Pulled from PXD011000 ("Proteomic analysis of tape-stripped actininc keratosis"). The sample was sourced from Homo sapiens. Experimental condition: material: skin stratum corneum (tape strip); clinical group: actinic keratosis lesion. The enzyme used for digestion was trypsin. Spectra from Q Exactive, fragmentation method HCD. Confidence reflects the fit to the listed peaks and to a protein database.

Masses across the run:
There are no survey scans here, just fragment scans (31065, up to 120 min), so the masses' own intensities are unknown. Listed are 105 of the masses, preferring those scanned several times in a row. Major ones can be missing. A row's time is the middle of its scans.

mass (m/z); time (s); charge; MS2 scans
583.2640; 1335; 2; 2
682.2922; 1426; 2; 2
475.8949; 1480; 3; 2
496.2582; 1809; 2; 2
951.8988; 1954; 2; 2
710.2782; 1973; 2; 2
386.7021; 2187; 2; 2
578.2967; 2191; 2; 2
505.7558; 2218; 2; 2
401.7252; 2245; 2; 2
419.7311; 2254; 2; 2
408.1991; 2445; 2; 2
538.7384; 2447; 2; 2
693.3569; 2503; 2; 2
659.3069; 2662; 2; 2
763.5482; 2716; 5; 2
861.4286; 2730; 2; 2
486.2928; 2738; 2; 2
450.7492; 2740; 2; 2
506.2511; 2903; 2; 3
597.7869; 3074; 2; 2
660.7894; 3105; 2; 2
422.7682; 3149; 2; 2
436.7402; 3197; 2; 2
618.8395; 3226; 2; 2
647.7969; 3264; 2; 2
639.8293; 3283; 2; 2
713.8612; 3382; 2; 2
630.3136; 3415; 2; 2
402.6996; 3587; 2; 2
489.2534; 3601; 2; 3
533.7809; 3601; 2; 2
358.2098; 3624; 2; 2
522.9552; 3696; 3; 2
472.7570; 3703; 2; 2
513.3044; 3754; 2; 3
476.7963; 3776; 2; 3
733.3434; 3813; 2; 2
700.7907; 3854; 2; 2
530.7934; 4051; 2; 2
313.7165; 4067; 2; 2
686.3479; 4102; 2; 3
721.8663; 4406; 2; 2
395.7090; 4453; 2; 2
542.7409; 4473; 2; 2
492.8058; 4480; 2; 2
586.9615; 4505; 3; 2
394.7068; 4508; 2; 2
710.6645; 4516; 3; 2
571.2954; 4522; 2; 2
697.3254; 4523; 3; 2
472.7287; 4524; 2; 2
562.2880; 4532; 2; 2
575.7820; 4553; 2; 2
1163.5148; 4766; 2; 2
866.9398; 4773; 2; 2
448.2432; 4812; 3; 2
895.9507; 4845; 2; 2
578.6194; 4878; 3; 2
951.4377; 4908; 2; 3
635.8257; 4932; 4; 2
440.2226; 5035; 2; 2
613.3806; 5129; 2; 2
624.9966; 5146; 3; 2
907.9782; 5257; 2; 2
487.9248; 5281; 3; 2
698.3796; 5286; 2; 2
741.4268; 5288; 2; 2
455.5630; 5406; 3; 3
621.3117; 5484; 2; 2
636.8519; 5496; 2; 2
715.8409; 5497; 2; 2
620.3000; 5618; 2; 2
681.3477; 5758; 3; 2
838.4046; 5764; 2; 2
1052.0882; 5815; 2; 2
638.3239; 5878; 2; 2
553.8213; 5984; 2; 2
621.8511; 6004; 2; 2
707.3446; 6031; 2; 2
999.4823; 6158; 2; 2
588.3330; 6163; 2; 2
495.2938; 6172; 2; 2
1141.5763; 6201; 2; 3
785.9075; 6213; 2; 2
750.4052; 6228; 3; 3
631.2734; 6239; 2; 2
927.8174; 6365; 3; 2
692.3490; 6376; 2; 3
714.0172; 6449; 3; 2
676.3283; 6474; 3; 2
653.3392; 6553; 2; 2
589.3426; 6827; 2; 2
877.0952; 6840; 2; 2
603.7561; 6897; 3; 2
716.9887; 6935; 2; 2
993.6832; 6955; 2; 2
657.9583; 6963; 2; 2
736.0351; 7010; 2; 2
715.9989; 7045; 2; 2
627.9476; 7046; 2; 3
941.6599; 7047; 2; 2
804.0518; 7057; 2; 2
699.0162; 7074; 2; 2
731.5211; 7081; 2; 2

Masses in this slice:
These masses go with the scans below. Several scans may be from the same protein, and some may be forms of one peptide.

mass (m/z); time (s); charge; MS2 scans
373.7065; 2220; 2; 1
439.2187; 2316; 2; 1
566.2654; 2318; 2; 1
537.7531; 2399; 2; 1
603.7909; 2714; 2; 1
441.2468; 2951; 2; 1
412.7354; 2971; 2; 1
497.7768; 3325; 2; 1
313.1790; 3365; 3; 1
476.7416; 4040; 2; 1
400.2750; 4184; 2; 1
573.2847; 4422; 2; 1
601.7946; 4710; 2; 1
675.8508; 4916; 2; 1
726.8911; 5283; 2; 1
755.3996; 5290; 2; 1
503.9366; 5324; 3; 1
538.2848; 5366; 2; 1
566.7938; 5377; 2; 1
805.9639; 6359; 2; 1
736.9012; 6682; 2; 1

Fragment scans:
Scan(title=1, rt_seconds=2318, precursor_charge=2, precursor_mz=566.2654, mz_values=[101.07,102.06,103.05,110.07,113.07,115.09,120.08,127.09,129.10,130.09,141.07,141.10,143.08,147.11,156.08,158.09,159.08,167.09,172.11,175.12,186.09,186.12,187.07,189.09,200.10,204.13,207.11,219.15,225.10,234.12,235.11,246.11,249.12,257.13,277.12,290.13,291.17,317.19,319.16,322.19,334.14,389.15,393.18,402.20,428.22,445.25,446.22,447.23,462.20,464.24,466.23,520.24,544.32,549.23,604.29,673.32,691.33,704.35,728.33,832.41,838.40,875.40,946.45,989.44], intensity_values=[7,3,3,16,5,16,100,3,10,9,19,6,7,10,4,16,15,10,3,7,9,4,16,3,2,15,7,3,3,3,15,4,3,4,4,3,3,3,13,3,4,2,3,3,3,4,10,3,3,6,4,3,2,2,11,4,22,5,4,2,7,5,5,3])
Candidate peptides:
1) AANFE[Carbamidomethyl]NHSGK (prob. 0.40)
2) AANFENH[Carbamidomethyl]SGK (prob. 0.30)
3) another sequence or form (prob. 0.30)
The fragments leave the site open.
Source protein: Vinculin (VCL, P18206), if the peptide is right
Explained peaks (top candidate): 147.11 y1, 204.13 y2, 291.17 y3, 428.22 y4, 728.33 y6, 875.40 y7, 989.44 y8, 143.08 b2, 257.13 b3, 129.10 y1-H2O, 130.09 y1-NH3, 186.12 y2-H2O, 115.09 a2, 110.07 imm(H), 120.08 imm(F)

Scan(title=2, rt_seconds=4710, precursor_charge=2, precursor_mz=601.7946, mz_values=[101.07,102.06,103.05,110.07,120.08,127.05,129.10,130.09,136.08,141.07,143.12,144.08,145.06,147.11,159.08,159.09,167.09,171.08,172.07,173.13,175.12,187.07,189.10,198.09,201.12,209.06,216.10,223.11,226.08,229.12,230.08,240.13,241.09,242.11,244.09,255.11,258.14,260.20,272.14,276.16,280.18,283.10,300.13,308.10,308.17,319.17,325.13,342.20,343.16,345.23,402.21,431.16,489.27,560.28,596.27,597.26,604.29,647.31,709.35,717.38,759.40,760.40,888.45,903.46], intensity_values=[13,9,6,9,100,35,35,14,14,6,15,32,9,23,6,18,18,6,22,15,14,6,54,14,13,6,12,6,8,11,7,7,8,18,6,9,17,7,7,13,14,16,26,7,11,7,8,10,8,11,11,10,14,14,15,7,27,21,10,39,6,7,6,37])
Candidate peptides:
1) [Carbamidomethyl]-NQWIDNVEK (prob. 0.90)
Source protein: Vinculin (VCL, P18206)
Explained peaks: 147.11 y1, 276.16 y2, 489.27 y4, 604.29 y5, 717.38 y6, 903.46 y7, 172.07 b1, 300.13 b2, 129.10 y1-H2O, 130.09 y1-NH3, 258.14 y2-H2O, 283.10 b2-NH3, 144.08 a1, 272.14 a2, 343.16 int. IDN, 101.07 imm(Q), 102.06 imm(E), 159.09 imm(W)

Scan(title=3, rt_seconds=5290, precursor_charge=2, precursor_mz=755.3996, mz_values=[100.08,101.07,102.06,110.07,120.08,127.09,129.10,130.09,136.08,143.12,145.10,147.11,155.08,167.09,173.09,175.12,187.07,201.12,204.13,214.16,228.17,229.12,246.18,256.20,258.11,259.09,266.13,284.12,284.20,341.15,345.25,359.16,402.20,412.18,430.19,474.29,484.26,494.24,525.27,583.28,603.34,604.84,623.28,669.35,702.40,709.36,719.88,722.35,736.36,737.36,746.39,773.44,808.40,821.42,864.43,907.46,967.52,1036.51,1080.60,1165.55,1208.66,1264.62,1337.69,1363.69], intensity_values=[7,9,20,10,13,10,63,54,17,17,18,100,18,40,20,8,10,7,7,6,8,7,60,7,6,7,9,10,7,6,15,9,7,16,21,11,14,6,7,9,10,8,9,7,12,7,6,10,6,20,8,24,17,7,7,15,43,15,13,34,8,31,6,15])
Candidate peptides:
1) ATEGAIH[Carbamidomethyl]AVEEVVK (prob. 0.90)
Source protein: Protein FAM25A (FAM25A, B3EWG3)
Explained peaks: 147.11 y1, 246.18 y2, 345.25 y3, 474.29 y4, 603.34 y5, 702.40 y6, 773.44 y7, 967.52 y8, 484.26 y8++, 1080.60 y9, 1208.66 y11, 604.84 y11++, 669.35 y12++, 719.88 y13++, 173.09 b2, 359.16 b4, 430.19 b5, 737.36 b7, 808.40 b8, 907.46 b9, 1036.51 b10, 1165.55 b11, 583.28 b11++, 1264.62 b12, 1363.69 b13, 129.10 y1-H2O, 130.09 y1-NH3, 228.17 y2-H2O, 155.08 b2-H2O, 284.12 b3-H2O, 341.15 b4-H2O, 412.18 b5-H2O, 525.27 b6-H2O, 145.10 a2, 402.20 a5, 709.36 a7, 746.39 p-H2O++, 187.07 int. EG, 201.12 int. VE-CO, 229.12 int. VE, 258.11 int. EGA, 259.09 int. EE, 266.13 int. H[Carbamidomethyl]A, 494.24 int. H[Carbamidomethyl]AVE, 102.06 imm(E), 110.07 imm(H)

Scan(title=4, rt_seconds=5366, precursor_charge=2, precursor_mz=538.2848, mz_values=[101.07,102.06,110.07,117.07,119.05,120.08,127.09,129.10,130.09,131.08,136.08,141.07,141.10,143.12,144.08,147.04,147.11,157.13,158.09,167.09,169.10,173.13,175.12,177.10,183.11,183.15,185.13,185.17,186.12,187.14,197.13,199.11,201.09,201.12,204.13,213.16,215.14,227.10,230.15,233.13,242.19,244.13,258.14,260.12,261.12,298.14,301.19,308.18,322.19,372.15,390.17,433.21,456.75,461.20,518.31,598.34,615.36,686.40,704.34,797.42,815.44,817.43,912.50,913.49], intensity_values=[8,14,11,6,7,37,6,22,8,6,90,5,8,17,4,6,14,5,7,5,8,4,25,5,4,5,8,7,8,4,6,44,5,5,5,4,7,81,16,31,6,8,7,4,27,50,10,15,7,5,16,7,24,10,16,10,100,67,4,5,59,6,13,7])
Candidate peptides:
1) YPEAPPFVR (prob. 0.99)
Source protein: Ubiquitin-conjugating enzyme E2 variant 1 (UBE2V1, Q13404)
Explained peaks: 175.12 y1, 518.31 y4, 615.36 y5, 308.18 y5++, 686.40 y6, 815.44 y7, 912.50 y8, 456.75 y8++, 261.12 b2, 390.17 b3, 461.20 b4, 158.09 y1-NH3, 598.34 y5-NH3, 797.42 y7-H2O, 372.15 b3-H2O, 233.13 a2, 433.21 a4, 141.10 int. AP-CO, 169.10 int. AP, 199.11 int. PE-CO, 201.09 int. EA, 227.10 int. PE, 298.14 int. PEA, 102.06 imm(E), 120.08 imm(F), 136.08 imm(Y)

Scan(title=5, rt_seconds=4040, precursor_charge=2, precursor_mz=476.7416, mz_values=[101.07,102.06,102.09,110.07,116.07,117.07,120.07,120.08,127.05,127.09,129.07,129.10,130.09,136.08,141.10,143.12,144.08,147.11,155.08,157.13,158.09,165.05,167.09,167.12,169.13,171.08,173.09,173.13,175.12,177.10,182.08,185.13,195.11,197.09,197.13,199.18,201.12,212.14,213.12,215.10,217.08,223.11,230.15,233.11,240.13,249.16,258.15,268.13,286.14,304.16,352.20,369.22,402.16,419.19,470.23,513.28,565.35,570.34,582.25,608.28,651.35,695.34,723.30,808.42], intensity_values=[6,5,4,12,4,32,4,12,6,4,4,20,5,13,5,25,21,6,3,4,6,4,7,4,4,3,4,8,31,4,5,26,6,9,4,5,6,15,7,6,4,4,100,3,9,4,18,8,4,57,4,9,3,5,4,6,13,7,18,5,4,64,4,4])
Candidate peptides:
1) [Carbamidomethyl]-SILYDER (prob. 0.85)
2) another sequence or form (prob. 0.15)
Source protein: Proteasome subunit alpha type-2 (PSMA2, P25787)
Explained peaks: 175.12 y1, 304.16 y2, 419.19 y3, 582.25 y4, 695.34 y5, 808.42 y6, 258.15 b2, 158.09 y1-NH3, 402.16 y3-NH3, 240.13 b2-H2O, 117.07 a1, 230.15 a2, 102.06 imm(E), 136.08 imm(Y)

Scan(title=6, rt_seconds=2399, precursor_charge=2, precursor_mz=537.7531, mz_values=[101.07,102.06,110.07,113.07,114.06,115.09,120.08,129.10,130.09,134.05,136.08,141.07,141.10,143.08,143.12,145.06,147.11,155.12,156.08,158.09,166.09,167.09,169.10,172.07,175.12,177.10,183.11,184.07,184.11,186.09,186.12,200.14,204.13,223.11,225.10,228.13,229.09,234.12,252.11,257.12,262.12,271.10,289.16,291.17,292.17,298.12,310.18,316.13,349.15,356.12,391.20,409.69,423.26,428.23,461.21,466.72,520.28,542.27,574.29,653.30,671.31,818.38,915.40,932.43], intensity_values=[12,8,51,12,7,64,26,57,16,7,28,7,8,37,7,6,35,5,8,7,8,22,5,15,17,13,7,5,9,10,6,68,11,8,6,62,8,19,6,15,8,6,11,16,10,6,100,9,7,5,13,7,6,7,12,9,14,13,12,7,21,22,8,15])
Candidate peptides:
1) AANFENHSGK (prob. 0.99)
Source protein: Vinculin (VCL, P18206)
Explained peaks: 147.11 y1, 204.13 y2, 291.17 y3, 428.23 y4, 542.27 y5, 671.31 y6, 818.38 y7, 409.69 y7++, 932.43 y8, 466.72 y8++, 143.08 b2, 257.12 b3, 129.10 y1-H2O, 130.09 y1-NH3, 186.12 y2-H2O, 653.30 y6-H2O, 915.40 y8-NH3, 115.09 a2, 102.06 imm(E), 110.07 imm(H), 120.08 imm(F)

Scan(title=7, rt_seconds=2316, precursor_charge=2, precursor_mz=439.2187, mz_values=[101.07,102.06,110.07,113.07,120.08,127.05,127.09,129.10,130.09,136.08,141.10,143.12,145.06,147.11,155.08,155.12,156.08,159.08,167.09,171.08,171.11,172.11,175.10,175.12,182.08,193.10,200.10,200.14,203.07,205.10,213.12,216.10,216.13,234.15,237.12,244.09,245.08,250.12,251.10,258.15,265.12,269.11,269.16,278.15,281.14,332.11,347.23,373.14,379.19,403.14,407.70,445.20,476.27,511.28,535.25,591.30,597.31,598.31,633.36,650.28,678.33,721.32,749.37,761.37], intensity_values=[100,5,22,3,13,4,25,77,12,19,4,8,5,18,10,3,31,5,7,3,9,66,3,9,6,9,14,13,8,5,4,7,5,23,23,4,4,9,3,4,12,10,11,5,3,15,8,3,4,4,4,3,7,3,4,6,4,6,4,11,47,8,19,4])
Candidate peptides:
1) [Carbamidomethyl]-AASDELSK (prob. 0.85)
2) another sequence or form (prob. 0.15)
Source protein: Vinculin (VCL, P18206)
Explained peaks: 147.11 y1, 234.15 y2, 347.23 y3, 476.27 y4, 591.30 y5, 678.33 y6, 749.37 y7, 200.10 b2, 129.10 y1-H2O, 130.09 y1-NH3, 216.13 y2-H2O, 101.07 a1, 172.11 a2, 159.08 int. AS, 203.07 int. SD, 245.08 int. DE, 332.11 int. SDE, 403.14 int. ASDE, 445.20 int. SDEL, 102.06 imm(E)

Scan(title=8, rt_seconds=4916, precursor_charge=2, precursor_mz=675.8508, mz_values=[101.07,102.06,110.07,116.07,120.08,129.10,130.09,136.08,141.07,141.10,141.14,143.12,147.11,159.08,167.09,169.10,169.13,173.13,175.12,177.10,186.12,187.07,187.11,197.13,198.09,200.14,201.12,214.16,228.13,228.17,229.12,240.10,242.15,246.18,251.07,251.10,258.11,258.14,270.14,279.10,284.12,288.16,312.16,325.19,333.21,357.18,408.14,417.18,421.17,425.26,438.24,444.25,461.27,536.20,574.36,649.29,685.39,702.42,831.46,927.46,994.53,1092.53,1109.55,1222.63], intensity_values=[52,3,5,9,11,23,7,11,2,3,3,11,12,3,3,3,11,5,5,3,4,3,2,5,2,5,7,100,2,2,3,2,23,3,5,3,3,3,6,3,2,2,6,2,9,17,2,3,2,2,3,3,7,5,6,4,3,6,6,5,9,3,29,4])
Candidate peptides:
1) [Carbamidomethyl]-ALDYEQLQSVK (prob. 0.85)
2) another sequence or form (prob. 0.15)
Source protein: Desmoglein-3 (DSG3, P32926)
Explained peaks: 147.11 y1, 246.18 y2, 333.21 y3, 461.27 y4, 574.36 y5, 702.42 y6, 831.46 y7, 994.53 y8, 1109.55 y9, 1222.63 y10, 242.15 b2, 357.18 b3, 649.29 b5, 129.10 y1-H2O, 130.09 y1-NH3, 228.17 y2-H2O, 444.25 y4-NH3, 685.39 y6-NH3, 1092.53 y9-NH3, 101.07 a1, 214.16 a2, 169.10 int. SV-H2O, 187.11 int. SV, 201.12 int. LD-CO, 229.12 int. LD, 240.10 int. EQ-H2O, 251.10 int. DY-CO, 258.11 int. EQ, 279.10 int. DY, 408.14 int. DYE, 421.17 int. YEQ, 536.20 int. DYEQ, 102.06 imm(E), 136.08 imm(Y)

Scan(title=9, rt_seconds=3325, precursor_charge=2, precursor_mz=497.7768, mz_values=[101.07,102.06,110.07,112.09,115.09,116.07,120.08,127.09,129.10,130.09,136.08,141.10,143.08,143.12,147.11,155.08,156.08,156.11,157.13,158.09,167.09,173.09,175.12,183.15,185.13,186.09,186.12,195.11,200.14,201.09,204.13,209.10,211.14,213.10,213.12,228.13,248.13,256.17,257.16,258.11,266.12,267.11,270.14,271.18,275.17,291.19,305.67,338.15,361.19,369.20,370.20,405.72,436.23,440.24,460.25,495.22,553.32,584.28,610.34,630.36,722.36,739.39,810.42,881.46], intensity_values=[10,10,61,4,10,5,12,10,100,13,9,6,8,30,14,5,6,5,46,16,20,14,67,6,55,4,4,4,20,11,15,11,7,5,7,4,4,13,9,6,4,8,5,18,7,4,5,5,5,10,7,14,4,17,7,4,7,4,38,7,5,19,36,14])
Candidate peptides:
1) LAAEGLAH[Carbamidomethyl]R (prob. 0.90)
Source protein: Protein FAM25A (FAM25A, B3EWG3)
Explained peaks: 175.12 y1, 369.20 y2, 440.24 y3, 553.32 y4, 610.34 y5, 305.67 y5++, 739.39 y6, 370.20 y6++, 810.42 y7, 405.72 y7++, 881.46 y8, 185.13 b2, 256.17 b3, 158.09 y1-NH3, 722.36 y6-NH3, 361.19 y6-H2O++, 157.13 a2, 115.09 int. AA-CO, 143.08 int. AA, 173.09 int. AE-CO, 201.09 int. AE, 258.11 int. AEG, 266.12 int. AH[Carbamidomethyl], 436.23 int. GLAH[Carbamidomethyl], 102.06 imm(E), 110.07 imm(H), 112.09 imm(R-NH3)

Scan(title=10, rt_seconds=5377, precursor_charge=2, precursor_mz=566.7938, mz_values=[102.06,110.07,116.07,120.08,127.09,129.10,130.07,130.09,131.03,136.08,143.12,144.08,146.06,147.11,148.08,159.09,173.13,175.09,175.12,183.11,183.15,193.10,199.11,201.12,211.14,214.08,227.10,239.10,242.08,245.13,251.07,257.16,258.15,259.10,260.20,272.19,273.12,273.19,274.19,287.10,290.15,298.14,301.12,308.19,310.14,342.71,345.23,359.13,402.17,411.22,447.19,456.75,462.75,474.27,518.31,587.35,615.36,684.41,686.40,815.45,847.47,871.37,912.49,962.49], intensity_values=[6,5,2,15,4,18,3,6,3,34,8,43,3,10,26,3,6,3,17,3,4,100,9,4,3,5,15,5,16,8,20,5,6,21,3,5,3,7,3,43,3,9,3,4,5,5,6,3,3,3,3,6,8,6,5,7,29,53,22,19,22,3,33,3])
Compared with scan 4, the neutral mass is about 57.02 Da heavier. Recurring here: scan 4's y1, y4, y5, y5++, y6, y7, y8 and y8++. Shifted by that mass: that scan's b3 to 447.19.
Candidate peptides:
1) [Carbamidomethyl]-YPEAPPFVR (prob. 0.85)
2) another sequence or form (prob. 0.15)
Source protein: Ubiquitin-conjugating enzyme E2 variant 1 (UBE2V1, Q13404)
Explained peaks: 175.12 y1, 274.19 y2, 518.31 y4, 615.36 y5, 308.19 y5++, 686.40 y6, 815.45 y7, 912.49 y8, 456.75 y8++, 447.19 b3, 257.16 y2-NH3, 193.10 a1, 290.15 a2, 298.14 int. PEA, 102.06 imm(E), 120.08 imm(F), 136.08 imm(Y)

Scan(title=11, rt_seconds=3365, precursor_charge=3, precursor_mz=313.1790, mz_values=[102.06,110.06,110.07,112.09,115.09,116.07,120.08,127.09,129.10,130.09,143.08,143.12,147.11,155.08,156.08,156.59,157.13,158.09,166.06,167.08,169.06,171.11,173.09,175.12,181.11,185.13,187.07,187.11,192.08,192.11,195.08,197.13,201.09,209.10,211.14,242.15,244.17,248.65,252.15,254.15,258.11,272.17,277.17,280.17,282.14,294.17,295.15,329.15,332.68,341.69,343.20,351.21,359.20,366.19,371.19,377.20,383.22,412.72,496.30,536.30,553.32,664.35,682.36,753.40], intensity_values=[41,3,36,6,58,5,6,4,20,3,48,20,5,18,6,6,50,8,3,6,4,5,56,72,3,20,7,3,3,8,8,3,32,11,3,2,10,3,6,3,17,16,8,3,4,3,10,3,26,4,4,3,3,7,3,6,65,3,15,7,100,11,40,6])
Compared with scan 9, the neutral mass is about 57.02 Da lighter. Recurring here: that scan's b2 and y1. Moved by the same mass, divided by the ion's charge: that scan's y3 to 383.22, y4 to 496.30, y5 to 553.32, y5++ to 277.17, y6 to 682.36.
Candidate peptides:
1) LAAEGLAHR (prob. 0.99)
Source protein: Protein FAM25A (FAM25A, B3EWG3)
Explained peaks: 175.12 y1, 156.59 y2++, 383.22 y3, 192.11 y3++, 496.30 y4, 248.65 y4++, 553.32 y5, 277.17 y5++, 682.36 y6, 341.69 y6++, 753.40 y7, 377.20 y7++, 412.72 y8++, 185.13 b2, 158.09 y1-NH3, 294.17 y2-H2O, 295.15 y2-NH3, 366.19 y3-NH3, 536.30 y5-NH3, 664.35 y6-H2O, 332.68 y6-H2O++, 157.13 a2, 115.09 int. AA-CO, 143.08 int. AA, 143.12 int. GL-CO, 169.06 int. EG-H2O, 171.11 int. GL, 173.09 int. AE-CO, 181.11 int. AH-CO, 187.07 int. EG, 201.09 int. AE, 209.10 int. AH, 242.15 int. GLA, 258.11 int. AEG, 329.15 int. AAEG, 371.19 int. AEGL, 102.06 imm(E), 110.07 imm(H), 112.09 imm(R-NH3)

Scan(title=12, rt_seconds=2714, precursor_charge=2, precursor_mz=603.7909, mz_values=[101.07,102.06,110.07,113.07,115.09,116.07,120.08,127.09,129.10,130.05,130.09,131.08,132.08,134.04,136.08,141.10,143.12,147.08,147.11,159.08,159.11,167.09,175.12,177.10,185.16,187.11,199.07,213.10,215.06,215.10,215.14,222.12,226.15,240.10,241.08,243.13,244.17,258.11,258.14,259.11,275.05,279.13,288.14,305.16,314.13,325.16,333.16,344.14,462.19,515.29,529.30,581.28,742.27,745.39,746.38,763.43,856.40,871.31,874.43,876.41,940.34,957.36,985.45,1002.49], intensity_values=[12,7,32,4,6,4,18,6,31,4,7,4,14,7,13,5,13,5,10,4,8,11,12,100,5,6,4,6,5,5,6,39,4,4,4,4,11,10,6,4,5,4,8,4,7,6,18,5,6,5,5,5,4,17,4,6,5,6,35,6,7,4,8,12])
Candidate peptides:
1) [Carbamidomethyl]-FQESEERPK (prob. 0.85)
2) another sequence or form (prob. 0.15)
Source protein: Heat shock 70 kDa protein 4 (HSPA4, P34932)
Explained peaks: 147.11 y1, 244.17 y2, 529.30 y4, 745.39 y6, 874.43 y7, 1002.49 y8, 333.16 b2, 462.19 b3, 129.10 y1-H2O, 130.09 y1-NH3, 226.15 y2-H2O, 985.45 y8-NH3, 177.10 a1, 305.16 a2, 101.07 imm(Q), 102.06 imm(E), 120.08 imm(F)

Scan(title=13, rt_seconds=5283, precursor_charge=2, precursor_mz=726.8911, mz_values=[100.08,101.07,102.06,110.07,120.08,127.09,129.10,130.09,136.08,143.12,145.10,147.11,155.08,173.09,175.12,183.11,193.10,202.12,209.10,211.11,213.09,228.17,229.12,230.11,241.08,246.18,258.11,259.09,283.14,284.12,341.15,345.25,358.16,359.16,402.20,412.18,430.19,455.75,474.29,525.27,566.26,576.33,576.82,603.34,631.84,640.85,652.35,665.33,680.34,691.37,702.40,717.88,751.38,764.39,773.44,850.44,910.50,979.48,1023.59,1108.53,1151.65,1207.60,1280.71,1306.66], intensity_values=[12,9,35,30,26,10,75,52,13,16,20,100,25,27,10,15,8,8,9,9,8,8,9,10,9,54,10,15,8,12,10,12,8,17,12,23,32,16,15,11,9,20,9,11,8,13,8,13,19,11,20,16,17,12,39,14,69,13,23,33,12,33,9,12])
Against scan 3, this peptide measures about 57.02 Da lighter. The peaks in common include scan 3's b5, y1, y2, y3, y4, y5, y6 and y7. Shifted by that mass: that scan's b7 to 680.34, b8 to 751.38, b9 to 850.44, b10 to 979.48, b11 to 1108.53.
Candidate peptides:
1) ATEGAIHAVEEVVK (prob. 0.99)
Source protein: Protein FAM25A (FAM25A, B3EWG3)
Explained peaks: 147.11 y1, 246.18 y2, 345.25 y3, 474.29 y4, 603.34 y5, 702.40 y6, 773.44 y7, 910.50 y8, 455.75 y8++, 1023.59 y9, 1151.65 y11, 576.33 y11++, 640.85 y12++, 691.37 y13++, 173.09 b2, 359.16 b4, 430.19 b5, 680.34 b7, 751.38 b8, 850.44 b9, 979.48 b10, 1108.53 b11, 1207.60 b12, 1306.66 b13, 129.10 y1-H2O, 130.09 y1-NH3, 228.17 y2-H2O, 631.84 y12-H2O++, 155.08 b2-H2O, 284.12 b3-H2O, 341.15 b4-H2O, 412.18 b5-H2O, 525.27 b6-H2O, 145.10 a2, 402.20 a5, 717.88 p-H2O++, 209.10 int. HA, 211.11 int. VE-H2O, 229.12 int. VE, 241.08 int. EE-H2O, 259.09 int. EE, 358.16 int. VEE, 102.06 imm(E), 110.07 imm(H)

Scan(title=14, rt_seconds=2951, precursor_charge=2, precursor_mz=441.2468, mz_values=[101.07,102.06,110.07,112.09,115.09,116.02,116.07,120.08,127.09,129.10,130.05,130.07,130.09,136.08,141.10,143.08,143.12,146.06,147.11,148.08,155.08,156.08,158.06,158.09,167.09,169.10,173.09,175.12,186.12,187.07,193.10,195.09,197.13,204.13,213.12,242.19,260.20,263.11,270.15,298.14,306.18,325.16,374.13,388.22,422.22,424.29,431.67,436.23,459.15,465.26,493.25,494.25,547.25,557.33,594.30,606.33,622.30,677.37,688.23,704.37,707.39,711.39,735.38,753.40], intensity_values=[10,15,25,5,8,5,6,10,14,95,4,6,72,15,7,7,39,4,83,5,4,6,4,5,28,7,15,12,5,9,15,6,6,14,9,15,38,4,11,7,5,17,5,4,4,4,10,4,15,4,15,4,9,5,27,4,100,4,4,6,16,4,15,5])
Candidate peptides:
1) AAVH[Carbamidomethyl]LEGK (prob. 0.30)
2) another sequence or form (prob. 0.70)
Source protein: Vinculin (VCL, P18206), if the peptide is right
Explained peaks: 147.11 y1, 204.13 y2, 143.08 b2, 436.23 b4, 735.38 b7, 129.10 y1-H2O, 130.09 y1-NH3, 186.12 y2-H2O, 115.09 a2, 707.39 a7, 102.06 imm(E), 110.07 imm(H)

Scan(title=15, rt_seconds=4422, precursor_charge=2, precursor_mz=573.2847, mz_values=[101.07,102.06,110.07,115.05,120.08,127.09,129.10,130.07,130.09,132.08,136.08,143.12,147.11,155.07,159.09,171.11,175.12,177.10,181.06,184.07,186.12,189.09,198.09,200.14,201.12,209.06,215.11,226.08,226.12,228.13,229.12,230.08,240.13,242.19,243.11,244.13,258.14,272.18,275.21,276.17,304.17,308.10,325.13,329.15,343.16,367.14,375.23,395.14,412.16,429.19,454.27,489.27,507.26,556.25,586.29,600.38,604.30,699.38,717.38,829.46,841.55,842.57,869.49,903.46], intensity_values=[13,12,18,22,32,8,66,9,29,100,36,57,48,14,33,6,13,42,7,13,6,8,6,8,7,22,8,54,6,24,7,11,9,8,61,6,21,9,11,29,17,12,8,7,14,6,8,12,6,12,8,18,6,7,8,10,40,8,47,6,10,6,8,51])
Relative to scan 2, the neutral mass is about 57.02 Da lighter. Shared peaks include scan 2's y1, y4, y5, y6 and y7. Moved by the same mass: scan 2's b2 to 243.11.
Candidate peptides:
1) NQWIDNVEK (prob. 0.99)
Source protein: Vinculin (VCL, P18206)
Explained peaks: 147.11 y1, 375.23 y3, 489.27 y4, 604.30 y5, 717.38 y6, 903.46 y7, 243.11 b2, 429.19 b3, 129.10 y1-H2O, 130.09 y1-NH3, 258.14 y2-H2O, 507.26 y8-H2O++, 226.08 b2-NH3, 412.16 b3-NH3, 215.11 a2, 329.15 int. DNV, 343.16 int. IDN, 101.07 imm(Q), 102.06 imm(E), 159.09 imm(W)

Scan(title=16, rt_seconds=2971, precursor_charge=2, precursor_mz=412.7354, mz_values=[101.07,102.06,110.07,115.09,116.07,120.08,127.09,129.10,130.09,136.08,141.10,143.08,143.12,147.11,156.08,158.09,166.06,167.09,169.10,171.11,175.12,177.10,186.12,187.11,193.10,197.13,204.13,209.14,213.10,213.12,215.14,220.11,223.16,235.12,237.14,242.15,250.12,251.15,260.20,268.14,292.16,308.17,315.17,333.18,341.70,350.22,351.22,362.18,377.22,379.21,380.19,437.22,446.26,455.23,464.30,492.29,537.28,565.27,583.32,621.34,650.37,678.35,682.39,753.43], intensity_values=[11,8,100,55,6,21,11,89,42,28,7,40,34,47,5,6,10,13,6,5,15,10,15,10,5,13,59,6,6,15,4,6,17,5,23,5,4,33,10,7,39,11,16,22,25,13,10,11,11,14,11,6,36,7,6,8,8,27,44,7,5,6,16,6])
Candidate peptides:
1) AAVHLEGK (prob. 0.99)
Source protein: Vinculin (VCL, P18206)
Explained peaks: 147.11 y1, 204.13 y2, 333.18 y3, 446.26 y4, 583.32 y5, 292.16 y5++, 682.39 y6, 341.70 y6++, 753.43 y7, 377.22 y7++, 143.08 b2, 242.15 b3, 379.21 b4, 492.29 b5, 621.34 b6, 129.10 y1-H2O, 130.09 y1-NH3, 186.12 y2-H2O, 187.11 y2-NH3, 315.17 y3-H2O, 115.09 a2, 351.22 a4, 464.30 a5, 143.12 int. AV-CO, 171.11 int. AV, 209.14 int. VH-CO, 223.16 int. HL-CO, 237.14 int. VH, 251.15 int. HL, 308.17 int. AVH, 350.22 int. VHL, 362.18 int. HLE-H2O, 380.19 int. HLE, 437.22 int. HLEG, 102.06 imm(E), 110.07 imm(H)

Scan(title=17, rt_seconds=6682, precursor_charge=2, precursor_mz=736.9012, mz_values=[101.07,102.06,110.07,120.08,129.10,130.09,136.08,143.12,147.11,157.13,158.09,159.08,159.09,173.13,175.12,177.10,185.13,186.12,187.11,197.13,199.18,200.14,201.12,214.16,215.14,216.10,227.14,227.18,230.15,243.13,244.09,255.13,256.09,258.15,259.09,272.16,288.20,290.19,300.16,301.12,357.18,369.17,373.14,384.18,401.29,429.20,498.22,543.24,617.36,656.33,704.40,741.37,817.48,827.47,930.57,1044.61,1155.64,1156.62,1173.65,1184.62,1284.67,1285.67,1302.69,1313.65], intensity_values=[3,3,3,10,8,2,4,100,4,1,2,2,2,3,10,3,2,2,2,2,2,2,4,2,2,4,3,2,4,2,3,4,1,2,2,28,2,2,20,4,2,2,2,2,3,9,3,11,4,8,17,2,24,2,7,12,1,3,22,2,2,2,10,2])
Candidate peptides:
1) [Carbamidomethyl]-IEENILSSELLR (prob. 0.80)
2) another sequence or form (prob. 0.20)
Source protein: Desmoglein-3 (DSG3, P32926), if the peptide is right
Explained peaks: 175.12 y1, 288.20 y2, 401.29 y3, 617.36 y5, 704.40 y6, 817.48 y7, 930.57 y8, 1044.61 y9, 1173.65 y10, 1302.69 y11, 300.16 b2, 429.20 b3, 543.24 b4, 656.33 b5, 158.09 y1-NH3, 1155.64 y10-H2O, 1156.62 y10-NH3, 1285.67 y11-NH3, 143.12 a1, 272.16 a2, 173.13 int. LS-CO, 199.18 int. IL-CO, 201.12 int. LS, 215.14 int. EL-CO, 216.10 int. EN-CO, 227.18 int. IL, 243.13 int. EL, 244.09 int. EN, 259.09 int. EE, 357.18 int. ENI, 373.14 int. EEN, 102.06 imm(E)

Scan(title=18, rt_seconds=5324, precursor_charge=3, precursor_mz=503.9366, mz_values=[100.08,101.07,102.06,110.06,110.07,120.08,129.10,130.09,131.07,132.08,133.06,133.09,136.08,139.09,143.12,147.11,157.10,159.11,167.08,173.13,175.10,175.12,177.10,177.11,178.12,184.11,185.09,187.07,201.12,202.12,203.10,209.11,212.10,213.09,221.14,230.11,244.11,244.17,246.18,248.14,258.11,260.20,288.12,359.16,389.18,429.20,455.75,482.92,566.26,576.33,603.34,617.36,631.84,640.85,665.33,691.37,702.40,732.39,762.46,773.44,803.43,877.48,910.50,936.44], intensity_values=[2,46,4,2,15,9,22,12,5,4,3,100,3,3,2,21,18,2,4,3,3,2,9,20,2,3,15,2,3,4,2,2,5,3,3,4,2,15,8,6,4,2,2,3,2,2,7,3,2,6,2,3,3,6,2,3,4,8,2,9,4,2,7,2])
The same neutral mass as scan 3, at another charge. A modification may sit on another residue here, which would move the fragments between the two sites. The peaks in common include scan 3's y1, y2, y5, y6 and y7.
Candidate peptides:
1) [Carbamidomethyl]-ATEGAIHAVEEVVK (prob. 0.85)
2) another sequence or form (prob. 0.15)
Source protein: Protein FAM25A (FAM25A, B3EWG3)
Explained peaks: 147.11 y1, 246.18 y2, 173.13 y3++, 603.34 y5, 702.40 y6, 773.44 y7, 910.50 y8, 455.75 y8++, 576.33 y11++, 640.85 y12++, 691.37 y13++, 230.11 b2, 359.16 b3, 129.10 y1-H2O, 130.09 y1-NH3, 631.84 y12-H2O++, 212.10 b2-H2O, 101.07 a1, 202.12 a2, 258.11 int. EGA, 288.12 int. TEG, 429.20 int. AVEE, 102.06 imm(E), 110.07 imm(H)

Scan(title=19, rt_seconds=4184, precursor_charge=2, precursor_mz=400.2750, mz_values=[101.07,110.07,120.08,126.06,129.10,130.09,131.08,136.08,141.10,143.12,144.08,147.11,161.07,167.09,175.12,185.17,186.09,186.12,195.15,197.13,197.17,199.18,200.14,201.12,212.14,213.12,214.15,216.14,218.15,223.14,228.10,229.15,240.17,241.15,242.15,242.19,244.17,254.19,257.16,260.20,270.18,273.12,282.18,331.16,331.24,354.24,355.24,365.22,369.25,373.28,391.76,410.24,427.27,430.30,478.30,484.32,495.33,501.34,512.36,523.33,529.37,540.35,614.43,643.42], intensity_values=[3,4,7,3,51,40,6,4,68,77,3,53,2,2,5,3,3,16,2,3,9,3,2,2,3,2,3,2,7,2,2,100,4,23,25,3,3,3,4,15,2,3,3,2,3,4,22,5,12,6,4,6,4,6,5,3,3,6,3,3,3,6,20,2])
Candidate peptides:
1) [Carbamidomethyl]-KLAVAIK (prob. 0.80)
2) KVAQLIK (prob. 0.05)
Another sequence also explains some of the peaks.
Source protein: Interleukin-1 receptor-associated kinase 4 (IRAK4, Q9NWZ3), if the peptide is right
Explained peaks (top candidate): 147.11 y1, 260.20 y2, 331.24 y3, 430.30 y4, 501.34 y5, 614.43 y6, 186.12 b1, 540.35 b5, 129.10 y1-H2O, 130.09 y1-NH3, 242.19 y2-H2O, 484.32 y5-NH3, 282.18 b2-NH3, 523.33 b5-NH3, 391.76 p-NH3++, 242.15 int. AVA, 355.24 int. LAVA

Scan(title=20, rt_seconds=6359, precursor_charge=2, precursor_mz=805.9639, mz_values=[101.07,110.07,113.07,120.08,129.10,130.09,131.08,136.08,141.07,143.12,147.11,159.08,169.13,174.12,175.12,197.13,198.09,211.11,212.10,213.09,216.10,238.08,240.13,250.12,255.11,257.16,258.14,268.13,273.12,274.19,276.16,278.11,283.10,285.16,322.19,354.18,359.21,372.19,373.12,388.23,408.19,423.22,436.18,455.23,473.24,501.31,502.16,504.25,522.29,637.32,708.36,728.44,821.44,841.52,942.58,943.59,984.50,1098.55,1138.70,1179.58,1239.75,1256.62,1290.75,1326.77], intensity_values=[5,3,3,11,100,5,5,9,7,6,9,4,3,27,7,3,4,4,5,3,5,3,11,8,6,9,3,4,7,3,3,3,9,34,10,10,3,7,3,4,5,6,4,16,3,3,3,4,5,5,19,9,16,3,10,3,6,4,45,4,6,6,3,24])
Candidate peptides:
1) [Carbamidomethyl]-VQSTPVTIQVINVR (prob. 0.70)
2) another sequence or form (prob. 0.30)
Source protein: Desmoglein-3 (DSG3, P32926), if the peptide is right
Explained peaks: 175.12 y1, 274.19 y2, 388.23 y3, 501.31 y4, 728.44 y6, 841.52 y7, 942.58 y8, 1138.70 y10, 1326.77 y12, 285.16 b2, 372.19 b3, 473.24 b4, 268.13 b2-NH3, 354.18 b3-H2O, 455.23 b4-H2O, 129.10 a1, 257.16 a2, 169.13 int. PV-CO, 197.13 int. PV, 198.09 int. QS-H2O, 216.10 int. QS, 101.07 imm(Q)

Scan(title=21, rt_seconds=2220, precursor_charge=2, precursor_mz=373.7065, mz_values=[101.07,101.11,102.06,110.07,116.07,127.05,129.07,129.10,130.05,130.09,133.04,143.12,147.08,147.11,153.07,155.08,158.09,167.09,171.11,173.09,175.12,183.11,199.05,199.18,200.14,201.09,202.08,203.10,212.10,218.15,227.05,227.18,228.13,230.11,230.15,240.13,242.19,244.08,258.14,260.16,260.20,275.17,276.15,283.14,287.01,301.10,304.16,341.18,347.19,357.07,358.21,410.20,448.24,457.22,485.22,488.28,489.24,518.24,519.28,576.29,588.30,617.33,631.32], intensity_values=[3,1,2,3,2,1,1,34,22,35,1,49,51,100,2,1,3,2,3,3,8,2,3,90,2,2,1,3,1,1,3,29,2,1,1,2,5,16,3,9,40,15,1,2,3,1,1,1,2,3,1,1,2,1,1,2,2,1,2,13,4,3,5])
Candidate peptides:
1) [Carbamidomethyl]-LGATAEK (prob. 0.90)
Source protein: Vinculin (VCL, P18206)
Explained peaks: 147.11 y1, 276.15 y2, 347.19 y3, 448.24 y4, 519.28 y5, 171.11 b1, 228.13 b2, 129.10 y1-H2O, 130.09 y1-NH3, 258.14 y2-H2O, 143.12 a1, 200.14 a2, 212.10 int. GAT-H2O, 230.11 int. GAT, 101.11 imm(K), 102.06 imm(E)

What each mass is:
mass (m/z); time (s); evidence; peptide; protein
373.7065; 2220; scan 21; [Carbamidomethyl]-LGATAEK; VCL
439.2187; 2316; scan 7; [Carbamidomethyl]-AASDELSK; VCL
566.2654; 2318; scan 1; AANFE[Carbamidomethyl]NHSGK (only a guess); VCL, if the peptide is right
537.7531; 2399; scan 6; AANFENHSGK; VCL
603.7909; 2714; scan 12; [Carbamidomethyl]-FQESEERPK; HSPA4
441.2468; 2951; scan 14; AAVH[Carbamidomethyl]LEGK (only a guess); VCL, if the peptide is right
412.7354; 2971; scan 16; AAVHLEGK; VCL
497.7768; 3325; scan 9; LAAEGLAH[Carbamidomethyl]R; FAM25A
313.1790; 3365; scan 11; LAAEGLAHR; FAM25A
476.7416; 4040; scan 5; [Carbamidomethyl]-SILYDER; PSMA2
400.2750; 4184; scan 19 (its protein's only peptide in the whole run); [Carbamidomethyl]-KLAVAIK (uncertain); IRAK4, if the peptide is right (rests on one peptide)
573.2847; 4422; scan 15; NQWIDNVEK; VCL
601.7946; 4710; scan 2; [Carbamidomethyl]-NQWIDNVEK; VCL
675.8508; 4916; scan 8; [Carbamidomethyl]-ALDYEQLQSVK; DSG3
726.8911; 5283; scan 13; ATEGAIHAVEEVVK; FAM25A
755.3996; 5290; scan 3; ATEGAIH[Carbamidomethyl]AVEEVVK; FAM25A
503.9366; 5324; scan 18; [Carbamidomethyl]-ATEGAIHAVEEVVK; FAM25A
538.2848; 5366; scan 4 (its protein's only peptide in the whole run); YPEAPPFVR; UBE2V1 (rests on one peptide)
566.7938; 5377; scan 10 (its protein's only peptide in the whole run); [Carbamidomethyl]-YPEAPPFVR; UBE2V1 (rests on one peptide)
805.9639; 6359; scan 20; [Carbamidomethyl]-VQSTPVTIQVINVR (uncertain); DSG3, if the peptide is right
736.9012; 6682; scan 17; [Carbamidomethyl]-IEENILSSELLR (uncertain); DSG3, if the peptide is right

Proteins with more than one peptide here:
- Scans 2, 6, 7, 15, 16 and 21: 5 peptides of Vinculin (VCL, P18206). These scans cover residues 489-496, 630-646, 700-708 and 785-792 of its 1134 residues. Scans 1 and 14 may belong here too.
- Scans 3, 9, 11, 13 and 18: 2 peptides of Protein FAM25A (FAM25A, B3EWG3). These scans cover residues 8-16 and 20-33 of its 89 residues.